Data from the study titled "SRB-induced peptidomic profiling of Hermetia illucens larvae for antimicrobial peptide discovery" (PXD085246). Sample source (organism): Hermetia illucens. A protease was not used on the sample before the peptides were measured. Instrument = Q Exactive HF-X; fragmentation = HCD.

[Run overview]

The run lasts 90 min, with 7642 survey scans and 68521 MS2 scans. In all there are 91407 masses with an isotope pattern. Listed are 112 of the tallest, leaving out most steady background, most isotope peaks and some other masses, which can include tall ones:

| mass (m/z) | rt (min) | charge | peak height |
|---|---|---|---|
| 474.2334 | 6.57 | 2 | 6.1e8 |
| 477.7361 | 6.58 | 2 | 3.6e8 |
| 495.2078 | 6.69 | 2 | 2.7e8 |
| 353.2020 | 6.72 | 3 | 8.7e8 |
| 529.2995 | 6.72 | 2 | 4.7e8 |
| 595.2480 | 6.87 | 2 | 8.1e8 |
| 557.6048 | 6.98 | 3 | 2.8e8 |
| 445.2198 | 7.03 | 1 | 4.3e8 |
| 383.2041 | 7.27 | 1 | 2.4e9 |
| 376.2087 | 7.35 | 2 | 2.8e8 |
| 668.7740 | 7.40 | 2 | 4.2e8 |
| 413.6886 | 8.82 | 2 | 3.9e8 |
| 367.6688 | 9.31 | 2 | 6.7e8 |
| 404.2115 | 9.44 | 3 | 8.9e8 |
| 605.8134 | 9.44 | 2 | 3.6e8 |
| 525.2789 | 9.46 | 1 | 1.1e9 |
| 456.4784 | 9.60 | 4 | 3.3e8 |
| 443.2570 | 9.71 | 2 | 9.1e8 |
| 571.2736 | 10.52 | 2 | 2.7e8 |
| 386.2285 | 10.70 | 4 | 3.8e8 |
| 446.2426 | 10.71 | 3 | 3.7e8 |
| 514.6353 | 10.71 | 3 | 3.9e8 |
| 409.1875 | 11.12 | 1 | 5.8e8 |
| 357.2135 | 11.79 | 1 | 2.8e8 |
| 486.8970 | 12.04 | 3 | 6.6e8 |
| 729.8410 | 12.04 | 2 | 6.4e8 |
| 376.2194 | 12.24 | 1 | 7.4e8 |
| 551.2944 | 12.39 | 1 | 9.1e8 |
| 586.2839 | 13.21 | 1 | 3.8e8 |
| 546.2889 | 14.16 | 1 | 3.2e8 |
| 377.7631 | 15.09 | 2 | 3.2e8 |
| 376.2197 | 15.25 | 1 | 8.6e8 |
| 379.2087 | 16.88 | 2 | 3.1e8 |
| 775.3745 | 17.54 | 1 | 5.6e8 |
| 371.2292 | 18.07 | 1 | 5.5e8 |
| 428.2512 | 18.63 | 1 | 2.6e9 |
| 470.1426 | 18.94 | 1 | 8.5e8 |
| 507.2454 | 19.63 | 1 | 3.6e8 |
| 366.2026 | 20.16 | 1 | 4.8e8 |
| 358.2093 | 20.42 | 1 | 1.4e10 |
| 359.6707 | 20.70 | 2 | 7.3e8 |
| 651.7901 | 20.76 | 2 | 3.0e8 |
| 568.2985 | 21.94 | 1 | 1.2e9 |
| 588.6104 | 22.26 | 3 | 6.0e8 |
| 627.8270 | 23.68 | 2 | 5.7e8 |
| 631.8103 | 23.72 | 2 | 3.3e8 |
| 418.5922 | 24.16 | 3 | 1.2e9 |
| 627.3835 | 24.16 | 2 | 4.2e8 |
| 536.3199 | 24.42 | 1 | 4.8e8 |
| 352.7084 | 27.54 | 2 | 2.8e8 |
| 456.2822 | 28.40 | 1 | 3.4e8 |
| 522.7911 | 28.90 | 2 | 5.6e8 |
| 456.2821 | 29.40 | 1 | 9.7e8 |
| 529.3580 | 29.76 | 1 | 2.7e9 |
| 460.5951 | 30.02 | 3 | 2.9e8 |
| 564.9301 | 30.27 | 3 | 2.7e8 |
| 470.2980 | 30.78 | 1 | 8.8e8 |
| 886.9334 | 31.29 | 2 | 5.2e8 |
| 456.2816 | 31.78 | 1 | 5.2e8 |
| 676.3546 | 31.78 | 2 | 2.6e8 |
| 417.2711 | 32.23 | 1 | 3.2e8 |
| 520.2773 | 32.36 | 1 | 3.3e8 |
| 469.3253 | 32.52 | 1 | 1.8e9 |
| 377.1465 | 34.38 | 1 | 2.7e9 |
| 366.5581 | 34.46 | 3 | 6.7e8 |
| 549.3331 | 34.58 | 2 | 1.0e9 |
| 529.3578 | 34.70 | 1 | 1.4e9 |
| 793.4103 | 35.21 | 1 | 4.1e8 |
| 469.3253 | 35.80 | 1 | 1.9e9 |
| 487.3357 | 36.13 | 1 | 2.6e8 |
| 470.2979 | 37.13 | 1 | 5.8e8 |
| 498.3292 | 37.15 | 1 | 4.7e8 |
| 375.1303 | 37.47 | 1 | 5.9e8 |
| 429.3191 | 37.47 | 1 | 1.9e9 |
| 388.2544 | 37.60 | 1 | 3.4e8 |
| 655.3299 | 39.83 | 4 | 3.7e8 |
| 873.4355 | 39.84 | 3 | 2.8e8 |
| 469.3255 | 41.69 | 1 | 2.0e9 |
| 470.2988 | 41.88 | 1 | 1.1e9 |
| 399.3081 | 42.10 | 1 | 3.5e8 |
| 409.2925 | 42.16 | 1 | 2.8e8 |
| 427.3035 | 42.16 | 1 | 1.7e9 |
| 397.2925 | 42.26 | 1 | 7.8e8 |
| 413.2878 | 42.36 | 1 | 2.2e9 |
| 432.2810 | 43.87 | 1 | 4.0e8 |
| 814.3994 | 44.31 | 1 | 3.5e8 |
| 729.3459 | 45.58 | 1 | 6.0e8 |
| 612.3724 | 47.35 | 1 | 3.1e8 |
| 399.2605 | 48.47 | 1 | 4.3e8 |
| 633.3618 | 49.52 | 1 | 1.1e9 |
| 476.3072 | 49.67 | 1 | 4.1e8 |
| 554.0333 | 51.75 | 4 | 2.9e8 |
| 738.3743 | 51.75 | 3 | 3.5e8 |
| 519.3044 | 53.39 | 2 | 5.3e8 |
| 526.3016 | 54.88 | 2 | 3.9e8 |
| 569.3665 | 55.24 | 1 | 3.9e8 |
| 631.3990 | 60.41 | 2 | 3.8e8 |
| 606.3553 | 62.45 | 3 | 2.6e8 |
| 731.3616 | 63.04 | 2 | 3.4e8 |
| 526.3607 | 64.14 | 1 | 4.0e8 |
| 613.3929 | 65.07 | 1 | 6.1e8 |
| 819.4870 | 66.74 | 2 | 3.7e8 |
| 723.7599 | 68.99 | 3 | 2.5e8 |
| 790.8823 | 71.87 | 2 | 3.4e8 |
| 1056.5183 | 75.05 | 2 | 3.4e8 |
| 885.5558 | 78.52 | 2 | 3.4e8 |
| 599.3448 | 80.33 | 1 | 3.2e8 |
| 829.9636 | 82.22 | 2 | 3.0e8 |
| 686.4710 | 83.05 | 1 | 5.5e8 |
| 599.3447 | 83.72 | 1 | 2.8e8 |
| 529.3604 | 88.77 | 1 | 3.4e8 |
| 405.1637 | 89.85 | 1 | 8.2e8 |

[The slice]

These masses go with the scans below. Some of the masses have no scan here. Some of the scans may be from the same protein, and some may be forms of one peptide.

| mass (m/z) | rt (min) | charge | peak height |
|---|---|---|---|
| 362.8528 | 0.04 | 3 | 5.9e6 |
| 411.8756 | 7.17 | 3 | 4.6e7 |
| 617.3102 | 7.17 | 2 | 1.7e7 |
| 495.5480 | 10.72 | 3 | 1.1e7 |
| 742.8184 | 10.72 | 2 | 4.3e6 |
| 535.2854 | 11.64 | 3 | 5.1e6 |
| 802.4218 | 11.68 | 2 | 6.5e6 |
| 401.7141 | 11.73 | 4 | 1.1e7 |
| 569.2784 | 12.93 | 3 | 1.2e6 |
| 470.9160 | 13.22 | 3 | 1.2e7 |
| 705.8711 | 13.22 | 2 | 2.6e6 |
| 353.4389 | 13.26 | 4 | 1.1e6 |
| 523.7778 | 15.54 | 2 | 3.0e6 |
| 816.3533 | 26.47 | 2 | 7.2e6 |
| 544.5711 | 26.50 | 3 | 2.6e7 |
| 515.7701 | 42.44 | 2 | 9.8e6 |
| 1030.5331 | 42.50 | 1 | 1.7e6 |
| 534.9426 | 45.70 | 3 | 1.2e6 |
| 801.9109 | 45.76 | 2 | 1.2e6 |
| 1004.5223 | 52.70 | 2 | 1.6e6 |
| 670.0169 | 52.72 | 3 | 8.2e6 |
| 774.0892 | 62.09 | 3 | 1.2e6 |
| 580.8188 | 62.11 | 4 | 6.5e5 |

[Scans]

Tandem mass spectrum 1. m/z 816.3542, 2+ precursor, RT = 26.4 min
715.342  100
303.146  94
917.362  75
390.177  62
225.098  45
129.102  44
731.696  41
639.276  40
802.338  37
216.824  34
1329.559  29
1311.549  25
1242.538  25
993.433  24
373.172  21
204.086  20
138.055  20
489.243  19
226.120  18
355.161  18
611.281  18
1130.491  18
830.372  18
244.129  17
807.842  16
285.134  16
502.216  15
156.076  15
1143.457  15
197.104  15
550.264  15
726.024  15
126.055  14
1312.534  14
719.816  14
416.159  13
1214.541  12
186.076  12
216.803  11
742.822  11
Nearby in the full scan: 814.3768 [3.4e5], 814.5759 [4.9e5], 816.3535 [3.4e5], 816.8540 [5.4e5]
Top candidate: DKEEHYDPEVSHF (confident)
Annotated peaks: {"y(2)": 303.146, "y(3)": 390.177, "y(4)": 489.243, "y(6)": 715.342, "y(7)": 830.372, "y(8)": 993.433, "y(9)": 1130.491, "b(2)": 244.129, "b(3)": 373.172, "b(4)": 502.216, "b(5)": 639.276, "b(6)": 802.338, "b(7)": 917.362, "b(9)": 1143.457, "b(10)": 1242.538, "b(11)": 1329.559, "y(2)-H2O": 285.134, "b(2)-H2O": 226.120, "b(3)-H2O": 355.161, "b(11)-H2O": 1311.549, "b(11)-NH3": 1312.534, "a(5)": 611.281, "a(10)": 1214.541, "precursor-NH3++": 807.842, "internal-SH-CO": 197.104, "internal-SH": 225.098, "internal-HYD": 416.159, "internal-PEVSH": 550.264}

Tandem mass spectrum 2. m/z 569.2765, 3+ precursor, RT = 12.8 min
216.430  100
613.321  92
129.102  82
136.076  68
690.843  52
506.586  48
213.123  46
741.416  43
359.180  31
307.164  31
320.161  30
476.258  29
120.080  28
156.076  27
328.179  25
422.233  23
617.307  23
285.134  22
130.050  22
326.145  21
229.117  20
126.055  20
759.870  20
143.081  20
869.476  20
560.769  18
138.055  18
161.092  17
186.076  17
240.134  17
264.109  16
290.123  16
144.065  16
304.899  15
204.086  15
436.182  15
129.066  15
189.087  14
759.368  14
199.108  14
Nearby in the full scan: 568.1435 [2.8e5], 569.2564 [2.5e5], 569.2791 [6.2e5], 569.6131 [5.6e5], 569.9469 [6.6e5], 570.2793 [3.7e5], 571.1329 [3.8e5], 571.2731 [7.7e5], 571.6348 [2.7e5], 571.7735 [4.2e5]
Top candidate: STHFNSYQKHRPGF (confident)
Annotated peaks: {"y(3)": 320.161, "y(4)": 476.258, "y(5)": 613.321, "y(5)++": 307.164, "y(6)": 741.416, "y(7)": 869.476, "y(10)++": 617.307, "y(11)++": 690.843, "y(12)++": 759.368, "y(12)+++": 506.586, "b(2)": 189.087, "b(3)": 326.145, "a(2)": 161.092, "internal-HF": 285.134, "imm. F": 120.080, "imm. Y": 136.076, "y(12)++ iso1": 759.870}

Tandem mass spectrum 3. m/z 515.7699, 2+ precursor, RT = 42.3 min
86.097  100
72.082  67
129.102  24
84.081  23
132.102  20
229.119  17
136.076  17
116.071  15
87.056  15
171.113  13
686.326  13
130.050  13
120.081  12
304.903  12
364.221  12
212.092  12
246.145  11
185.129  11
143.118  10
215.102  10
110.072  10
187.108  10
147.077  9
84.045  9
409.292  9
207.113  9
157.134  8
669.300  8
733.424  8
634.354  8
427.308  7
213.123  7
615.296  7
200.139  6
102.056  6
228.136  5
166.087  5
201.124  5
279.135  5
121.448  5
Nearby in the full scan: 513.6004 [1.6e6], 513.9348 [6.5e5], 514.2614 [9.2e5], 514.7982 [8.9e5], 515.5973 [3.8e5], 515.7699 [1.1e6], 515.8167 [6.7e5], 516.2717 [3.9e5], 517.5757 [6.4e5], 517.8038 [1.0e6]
Top candidate: KAWDNAVNL (probable)
Annotated peaks: {"y(1)": 132.102, "y(2)": 246.145, "b(2)": 200.139, "b(6)": 686.326, "y(2)-H2O": 228.136, "y(2)-NH3": 229.119, "b(6)-NH3": 669.300, "internal-AV-CO": 143.118, "internal-AV": 171.113, "imm. V": 72.082, "imm. K-NH3": 84.081, "imm. L/I": 86.097, "imm. N": 87.056}

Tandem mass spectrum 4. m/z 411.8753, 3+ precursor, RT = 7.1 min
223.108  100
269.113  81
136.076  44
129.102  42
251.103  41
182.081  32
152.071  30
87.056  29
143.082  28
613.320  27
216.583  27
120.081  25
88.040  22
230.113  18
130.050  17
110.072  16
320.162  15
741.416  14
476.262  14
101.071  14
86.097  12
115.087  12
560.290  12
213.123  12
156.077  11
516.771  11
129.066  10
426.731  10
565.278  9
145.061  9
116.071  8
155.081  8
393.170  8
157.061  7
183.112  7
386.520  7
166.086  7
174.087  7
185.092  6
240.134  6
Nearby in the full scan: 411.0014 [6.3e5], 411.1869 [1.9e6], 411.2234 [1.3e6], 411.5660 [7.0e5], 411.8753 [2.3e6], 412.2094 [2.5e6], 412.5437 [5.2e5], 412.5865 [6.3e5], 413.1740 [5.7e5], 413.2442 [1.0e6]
Relative to scan 2, this peptide measures about 472.20 Da lighter. The peaks in common include scan 2's y(3), y(4), y(5) and y(6).
Top candidate: NSYQKHRPGF (confident)
Annotated peaks: {"y(1)": 166.086, "y(2)": 223.108, "y(3)": 320.162, "y(4)": 476.262, "y(5)": 613.320, "y(6)": 741.416, "y(8)++": 516.771, "y(9)++": 560.290, "y(7)-NH3++": 426.731, "a(1)": 87.056, "a(2)": 174.087, "internal-PG": 155.081, "internal-SY": 251.103, "imm. Q": 101.071, "imm. H": 110.072, "imm. F": 120.081, "imm. Y": 136.076}

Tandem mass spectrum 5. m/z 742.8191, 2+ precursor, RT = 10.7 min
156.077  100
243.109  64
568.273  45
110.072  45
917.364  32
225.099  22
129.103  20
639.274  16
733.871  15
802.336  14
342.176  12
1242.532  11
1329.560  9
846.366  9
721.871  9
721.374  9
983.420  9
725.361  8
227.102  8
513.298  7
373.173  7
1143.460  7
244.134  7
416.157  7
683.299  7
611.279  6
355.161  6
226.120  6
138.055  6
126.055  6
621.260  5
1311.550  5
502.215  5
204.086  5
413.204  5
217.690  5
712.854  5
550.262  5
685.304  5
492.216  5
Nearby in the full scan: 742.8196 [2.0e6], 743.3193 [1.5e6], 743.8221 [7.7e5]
Relative to scan 1, this peptide measures about 147.07 Da lighter. Recurring here: scan 1's b(3), b(4), b(5), b(6), b(7), b(9), b(10) and b(11). Shifted by that mass: that scan's y(2) to 156.077 (y(1) here), y(3) to 243.109 (y(2) here), y(4) to 342.176 (y(3) here), y(6) to 568.273 (y(5) here), y(7) to 683.299 (y(6) here).
Top candidate: DKEEHYDPEVSH (confident)
Annotated peaks: {"y(1)": 156.077, "y(2)": 243.109, "y(3)": 342.176, "y(5)": 568.273, "y(6)": 683.299, "y(7)": 846.366, "y(8)": 983.420, "y(8)++": 492.216, "y(10)++": 621.260, "y(11)++": 685.304, "b(3)": 373.173, "b(4)": 502.215, "b(5)": 639.274, "b(6)": 802.336, "b(7)": 917.364, "b(9)": 1143.460, "b(10)": 1242.532, "b(11)": 1329.560, "y(2)-H2O": 225.099, "y(5)-H2O": 550.262, "b(2)-H2O": 226.120, "b(2)-NH3": 227.102, "b(3)-H2O": 355.161, "b(11)-H2O": 1311.550, "a(5)": 611.279, "internal-PEVS": 413.204, "internal-HYD": 416.157, "imm. H": 110.072}

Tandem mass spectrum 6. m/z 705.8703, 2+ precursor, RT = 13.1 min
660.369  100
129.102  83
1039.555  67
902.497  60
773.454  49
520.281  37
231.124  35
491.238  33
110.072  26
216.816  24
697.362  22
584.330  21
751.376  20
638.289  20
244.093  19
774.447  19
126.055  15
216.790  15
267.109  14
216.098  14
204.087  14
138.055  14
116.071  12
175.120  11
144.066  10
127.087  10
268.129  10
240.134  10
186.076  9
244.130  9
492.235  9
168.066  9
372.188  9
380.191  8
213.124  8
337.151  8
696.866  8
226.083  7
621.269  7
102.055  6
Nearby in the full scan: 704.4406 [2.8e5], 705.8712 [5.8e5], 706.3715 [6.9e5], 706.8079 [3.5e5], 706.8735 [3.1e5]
Top candidate: NEKHEIPSTISR (confident)
Annotated peaks: {"y(1)": 175.120, "y(6)": 660.369, "y(7)": 773.454, "y(8)": 902.497, "y(9)": 1039.555, "y(9)++": 520.281, "y(10)++": 584.330, "b(2)": 244.093, "b(3)": 372.188, "b(5)": 638.289, "b(6)": 751.376, "b(2)-H2O": 226.083, "b(4)-H2O": 491.238, "b(5)-NH3": 621.269, "a(2)": 216.098, "precursor-H2O++": 696.866, "precursor-NH3++": 697.362, "internal-HE": 267.109, "internal-HEI": 380.191, "imm. E": 102.055, "imm. H": 110.072}

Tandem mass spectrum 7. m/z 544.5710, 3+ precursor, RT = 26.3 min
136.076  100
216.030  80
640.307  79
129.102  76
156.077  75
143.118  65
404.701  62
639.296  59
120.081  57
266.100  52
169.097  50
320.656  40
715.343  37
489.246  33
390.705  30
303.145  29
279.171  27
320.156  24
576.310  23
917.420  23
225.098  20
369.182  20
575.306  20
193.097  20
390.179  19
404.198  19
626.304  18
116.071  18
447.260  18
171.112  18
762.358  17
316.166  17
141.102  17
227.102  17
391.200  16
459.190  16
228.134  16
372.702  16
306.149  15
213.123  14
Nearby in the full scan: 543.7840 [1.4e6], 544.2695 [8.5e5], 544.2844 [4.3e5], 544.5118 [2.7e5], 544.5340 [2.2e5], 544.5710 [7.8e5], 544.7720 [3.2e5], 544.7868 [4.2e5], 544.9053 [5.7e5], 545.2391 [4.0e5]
Same neutral mass as scan 1, at another charge and at about the same time. Shared peaks include scan 1's y(2), y(3), y(4) and y(6).
Top candidate: DKEEHYDPEVSHF (probable)
Annotated peaks: {"y(2)": 303.145, "y(3)": 390.179, "y(4)": 489.246, "y(6)": 715.343, "b(7)++": 459.190, "b(2)-NH3": 227.102, "imm. F": 120.081, "imm. Y": 136.076}

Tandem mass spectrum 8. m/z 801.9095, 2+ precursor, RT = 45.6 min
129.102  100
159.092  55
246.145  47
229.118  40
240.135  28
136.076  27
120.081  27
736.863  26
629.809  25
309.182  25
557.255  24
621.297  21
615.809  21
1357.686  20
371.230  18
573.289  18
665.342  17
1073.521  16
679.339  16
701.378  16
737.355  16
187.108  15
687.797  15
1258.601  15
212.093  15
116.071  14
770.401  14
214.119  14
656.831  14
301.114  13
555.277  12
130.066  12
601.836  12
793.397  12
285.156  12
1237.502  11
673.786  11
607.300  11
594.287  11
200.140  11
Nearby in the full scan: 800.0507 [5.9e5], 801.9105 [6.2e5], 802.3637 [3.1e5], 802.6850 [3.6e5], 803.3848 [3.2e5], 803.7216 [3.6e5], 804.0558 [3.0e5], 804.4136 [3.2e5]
Top candidate: KELSDKAWDNAVNL (confident)
Annotated peaks: {"y(2)": 246.145, "b(3)": 371.230, "b(5)": 573.289, "b(6)": 701.378, "b(9)": 1073.521, "b(10)++": 594.287, "b(11)": 1258.601, "b(11)++": 629.809, "b(12)": 1357.686, "b(12)++": 679.339, "y(2)-NH3": 229.118, "b(2)-H2O": 240.135, "b(5)-H2O": 555.277, "b(11)-NH3++": 621.297, "precursor-NH3++": 793.397, "internal-KA": 200.140, "internal-VN": 214.119, "internal-NAV": 285.156, "internal-DNA": 301.114, "imm. W": 159.092}

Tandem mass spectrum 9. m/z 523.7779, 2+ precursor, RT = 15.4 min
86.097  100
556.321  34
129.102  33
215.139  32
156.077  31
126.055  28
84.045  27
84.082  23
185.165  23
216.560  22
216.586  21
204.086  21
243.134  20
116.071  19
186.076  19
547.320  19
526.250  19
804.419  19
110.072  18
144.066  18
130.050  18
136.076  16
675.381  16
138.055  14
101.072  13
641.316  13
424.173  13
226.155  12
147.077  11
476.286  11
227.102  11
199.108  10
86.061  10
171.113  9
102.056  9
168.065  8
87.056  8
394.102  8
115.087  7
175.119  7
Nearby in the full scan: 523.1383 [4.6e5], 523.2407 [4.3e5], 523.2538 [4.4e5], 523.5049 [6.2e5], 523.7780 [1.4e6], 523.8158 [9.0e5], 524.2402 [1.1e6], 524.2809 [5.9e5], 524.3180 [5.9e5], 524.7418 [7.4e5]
Top candidate: LEEQASTIR (confident)
Annotated peaks: {"y(1)": 175.119, "y(4)": 476.286, "y(5)": 547.320, "y(6)": 675.381, "y(7)": 804.419, "b(2)": 243.134, "a(2)": 215.139, "imm. E-H2O": 84.045, "imm. L/I": 86.097, "imm. Q": 101.072, "imm. E": 102.056}

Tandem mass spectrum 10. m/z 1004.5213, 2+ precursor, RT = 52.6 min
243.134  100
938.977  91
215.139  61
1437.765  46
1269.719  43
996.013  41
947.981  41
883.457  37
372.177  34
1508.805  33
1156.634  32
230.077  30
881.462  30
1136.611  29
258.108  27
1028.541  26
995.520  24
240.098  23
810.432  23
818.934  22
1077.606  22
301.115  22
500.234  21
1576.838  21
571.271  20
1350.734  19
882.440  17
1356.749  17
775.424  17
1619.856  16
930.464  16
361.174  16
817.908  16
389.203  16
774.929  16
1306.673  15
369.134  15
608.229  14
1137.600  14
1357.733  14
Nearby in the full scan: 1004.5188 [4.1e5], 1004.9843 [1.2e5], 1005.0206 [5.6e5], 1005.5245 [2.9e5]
Compared with scan 9, the neutral mass is about 961.49 Da heavier. Shared peaks include scan 9's b(2). Moved by the same mass: that scan's y(1) to 1136.611 (y(10) here), y(4) to 1437.765 (y(13) here), y(5) to 1508.805 (y(14) here).
Top candidate: LEEQASTIRKLSGYANDL (confident)
Annotated peaks: {"y(3)": 361.174, "y(10)": 1136.611, "y(12)": 1350.734, "y(13)": 1437.765, "y(14)": 1508.805, "y(15)++": 818.934, "y(16)++": 883.457, "y(17)++": 947.981, "b(2)": 243.134, "b(3)": 372.177, "b(4)": 500.234, "b(5)": 571.271, "b(9)": 1028.541, "b(10)": 1156.634, "b(11)": 1269.719, "b(12)": 1356.749, "b(14)": 1576.838, "b(16)++": 881.462, "b(17)++": 938.977, "y(15)-NH3": 1619.856, "y(15)-NH3++": 810.432, "b(17)-NH3++": 930.464, "a(2)": 215.139, "precursor-H2O++": 995.520, "precursor-NH3++": 996.013, "internal-ND": 230.077, "internal-EQ-H2O": 240.098, "internal-EQ": 258.108, "internal-AND": 301.115}

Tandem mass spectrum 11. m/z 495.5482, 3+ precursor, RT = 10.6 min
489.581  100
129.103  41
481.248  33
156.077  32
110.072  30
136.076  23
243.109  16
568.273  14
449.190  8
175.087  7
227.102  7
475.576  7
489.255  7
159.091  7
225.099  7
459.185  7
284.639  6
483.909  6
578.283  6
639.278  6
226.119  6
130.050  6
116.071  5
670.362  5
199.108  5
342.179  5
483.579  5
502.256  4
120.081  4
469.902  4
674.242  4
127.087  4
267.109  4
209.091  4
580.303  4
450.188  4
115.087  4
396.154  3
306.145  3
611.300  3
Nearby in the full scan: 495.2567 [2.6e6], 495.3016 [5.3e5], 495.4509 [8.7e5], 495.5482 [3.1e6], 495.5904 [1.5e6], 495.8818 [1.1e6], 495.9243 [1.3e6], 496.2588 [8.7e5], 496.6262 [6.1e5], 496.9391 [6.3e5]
Same neutral mass as scan 5, in a different charge state and at about the same time. Shared peaks include that scan's b(5), y(1), y(2), y(3) and y(5).
Top candidate: DKEEHYDPEVSH (probable)
Annotated peaks: {"y(1)": 156.077, "y(2)": 243.109, "y(3)": 342.179, "y(5)": 568.273, "y(5)++": 284.639, "b(5)": 639.278, "b(7)++": 459.185, "y(2)-H2O": 225.099, "b(2)-H2O": 226.119, "b(2)-NH3": 227.102, "b(7)-H2O++": 450.188, "internal-EEH": 396.154, "imm. H": 110.072, "imm. Y": 136.076}

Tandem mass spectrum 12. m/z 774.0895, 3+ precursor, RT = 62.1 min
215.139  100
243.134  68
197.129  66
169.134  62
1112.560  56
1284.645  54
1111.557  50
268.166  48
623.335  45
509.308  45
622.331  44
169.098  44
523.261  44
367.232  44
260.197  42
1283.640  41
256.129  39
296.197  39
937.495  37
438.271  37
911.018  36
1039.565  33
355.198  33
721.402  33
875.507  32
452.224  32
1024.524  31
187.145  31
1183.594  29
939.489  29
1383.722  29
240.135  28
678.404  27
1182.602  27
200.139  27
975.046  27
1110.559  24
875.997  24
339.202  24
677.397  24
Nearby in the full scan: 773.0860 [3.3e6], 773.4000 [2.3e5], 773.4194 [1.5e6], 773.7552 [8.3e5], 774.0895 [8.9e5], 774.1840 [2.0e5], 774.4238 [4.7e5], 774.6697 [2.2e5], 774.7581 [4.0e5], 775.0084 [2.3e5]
Against scan 10, this peptide measures about 312.22 Da heavier. The peaks in common include that scan's b(2). Shifted by that mass, divided by the ion's charge: that scan's y(15)++ to 975.046 (y(18)++ here), y(16)++ to 1039.565 (y(19)++ here).
Top candidate: LEEQASTIRKLSGYANDLAKL (probable)
Annotated peaks: {"y(2)": 260.197, "y(17)++": 911.018, "y(18)++": 975.046, "y(19)++": 1039.565, "b(2)": 243.134, "a(2)": 215.139}

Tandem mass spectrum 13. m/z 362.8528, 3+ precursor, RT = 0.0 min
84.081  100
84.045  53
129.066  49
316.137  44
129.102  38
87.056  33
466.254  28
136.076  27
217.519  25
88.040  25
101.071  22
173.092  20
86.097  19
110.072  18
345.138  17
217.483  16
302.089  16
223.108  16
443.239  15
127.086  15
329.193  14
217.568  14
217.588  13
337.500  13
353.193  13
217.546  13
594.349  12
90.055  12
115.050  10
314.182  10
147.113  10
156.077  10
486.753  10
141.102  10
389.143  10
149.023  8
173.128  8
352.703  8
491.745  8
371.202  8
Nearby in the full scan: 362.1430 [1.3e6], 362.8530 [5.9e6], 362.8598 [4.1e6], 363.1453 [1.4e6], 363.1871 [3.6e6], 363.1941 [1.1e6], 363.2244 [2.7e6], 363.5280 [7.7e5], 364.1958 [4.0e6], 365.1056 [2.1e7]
Against scan 4, the neutral mass is about 147.07 Da lighter. Shifted by that mass, divided by the ion's charge: that scan's y(3) to 173.092 (y(2) here), y(4) to 329.193 (y(3) here), y(5) to 466.254 (y(4) here), y(6) to 594.349 (y(5) here), y(8)++ to 443.239 (y(7)++ here).
Top candidate: NSYQKHRPG (confident)
Annotated peaks: {"y(2)": 173.092, "y(3)": 329.193, "y(4)": 466.254, "y(5)": 594.349, "y(7)++": 443.239, "y(8)++": 486.753, "y(6)-NH3++": 353.193, "a(1)": 87.056, "imm. Q-NH3": 84.045, "imm. K-NH3": 84.081, "imm. Q": 101.071, "imm. H": 110.072, "imm. Y": 136.076}

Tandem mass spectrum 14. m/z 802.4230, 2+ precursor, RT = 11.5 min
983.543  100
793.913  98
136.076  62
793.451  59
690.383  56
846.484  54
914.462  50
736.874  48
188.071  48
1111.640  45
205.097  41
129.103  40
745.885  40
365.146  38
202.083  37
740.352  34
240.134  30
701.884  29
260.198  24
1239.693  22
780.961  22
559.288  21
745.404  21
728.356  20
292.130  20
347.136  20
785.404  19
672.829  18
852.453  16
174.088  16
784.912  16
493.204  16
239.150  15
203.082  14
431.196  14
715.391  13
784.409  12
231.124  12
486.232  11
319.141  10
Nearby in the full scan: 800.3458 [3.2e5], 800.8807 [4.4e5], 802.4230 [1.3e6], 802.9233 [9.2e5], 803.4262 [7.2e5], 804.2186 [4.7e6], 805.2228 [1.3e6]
Relative to scan 4, this peptide measures about 370.23 Da heavier. Shifted by that mass, divided by the ion's charge: that scan's y(3) to 690.383 (y(6) here), y(4) to 846.484 (y(7) here), y(5) to 983.543 (y(8) here), y(6) to 1111.640 (y(9) here), y(8)++ to 701.884 (y(11)++ here).
Top candidate: NSYQKHRPGFEKL (confident)
Annotated peaks: {"y(2)": 260.198, "y(6)": 690.383, "y(7)": 846.484, "y(8)": 983.543, "y(9)": 1111.640, "y(10)": 1239.693, "y(11)++": 701.884, "y(12)++": 745.404, "b(2)": 202.083, "b(3)": 365.146, "b(4)": 493.204, "b(7)": 914.462, "b(11)++": 672.829, "b(12)++": 736.874, "b(3)-H2O": 347.136, "b(6)-H2O": 740.352, "b(12)-NH3++": 728.356, "a(2)": 174.088, "precursor-NH3++": 793.913, "internal-GF": 205.097, "internal-YQ": 292.130, "internal-PGFE": 431.196, "internal-PGFEK": 559.288, "imm. Y": 136.076}

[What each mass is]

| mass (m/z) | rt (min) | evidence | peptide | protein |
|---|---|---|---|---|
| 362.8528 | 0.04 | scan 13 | NSYQKHRPG | Ferritin (A0A7R8UQX7) |
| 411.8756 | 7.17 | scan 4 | NSYQKHRPGF | Ferritin (A0A7R8UQX7) |
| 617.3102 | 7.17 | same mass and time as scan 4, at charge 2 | NSYQKHRPGF | Ferritin (A0A7R8UQX7) |
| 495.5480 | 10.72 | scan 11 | DKEEHYDPEVSH | Ferritin (A0A7R8UQX7) |
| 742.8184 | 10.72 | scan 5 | DKEEHYDPEVSH | Ferritin (A0A7R8UQX7) |
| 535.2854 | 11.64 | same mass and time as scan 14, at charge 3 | NSYQKHRPGFEKL | Ferritin (A0A7R8UQX7) |
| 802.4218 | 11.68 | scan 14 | NSYQKHRPGFEKL | Ferritin (A0A7R8UQX7) |
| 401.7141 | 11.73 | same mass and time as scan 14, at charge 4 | NSYQKHRPGFEKL | Ferritin (A0A7R8UQX7) |
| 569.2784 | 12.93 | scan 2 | STHFNSYQKHRPGF | Ferritin (A0A7R8UQX7) |
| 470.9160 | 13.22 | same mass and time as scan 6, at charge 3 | NEKHEIPSTISR | Ferritin (A0A7R8UQX7) |
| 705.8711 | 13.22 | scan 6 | NEKHEIPSTISR | Ferritin (A0A7R8UQX7) |
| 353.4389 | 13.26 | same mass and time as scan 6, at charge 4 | NEKHEIPSTISR | Ferritin (A0A7R8UQX7) |
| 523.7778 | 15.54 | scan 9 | LEEQASTIR | Ferritin (A0A7R8UQX7) |
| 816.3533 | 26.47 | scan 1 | DKEEHYDPEVSHF | Ferritin (A0A7R8UQX7) |
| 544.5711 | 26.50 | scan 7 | DKEEHYDPEVSHF | Ferritin (A0A7R8UQX7) |
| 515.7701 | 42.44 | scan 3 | KAWDNAVNL | Ferritin (A0A7R8UQX7) |
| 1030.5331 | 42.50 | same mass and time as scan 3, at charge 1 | KAWDNAVNL | Ferritin (A0A7R8UQX7) |
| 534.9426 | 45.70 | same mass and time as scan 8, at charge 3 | KELSDKAWDNAVNL | Ferritin (A0A7R8UQX7) |
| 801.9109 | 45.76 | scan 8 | KELSDKAWDNAVNL | Ferritin (A0A7R8UQX7) |
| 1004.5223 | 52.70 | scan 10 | LEEQASTIRKLSGYANDL | Ferritin (A0A7R8UQX7) |
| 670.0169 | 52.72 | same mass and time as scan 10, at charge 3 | LEEQASTIRKLSGYANDL | Ferritin (A0A7R8UQX7) |
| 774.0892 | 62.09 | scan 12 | LEEQASTIRKLSGYANDLAKL | Ferritin (A0A7R8UQX7) |
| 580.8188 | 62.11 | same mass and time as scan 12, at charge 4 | LEEQASTIRKLSGYANDLAKL | Ferritin (A0A7R8UQX7) |

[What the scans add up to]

- Scans 1, 2, 3, 4, 5, 6, 7, 8, 9, 10, 11, 12, 13 and 14: 12 peptides of Ferritin (HERILL_LOCUS8194, A0A7R8UQX7). These scans cover residues 93-109, 111-124, 138-149, 188-200 and 206-226 of its 246 residues.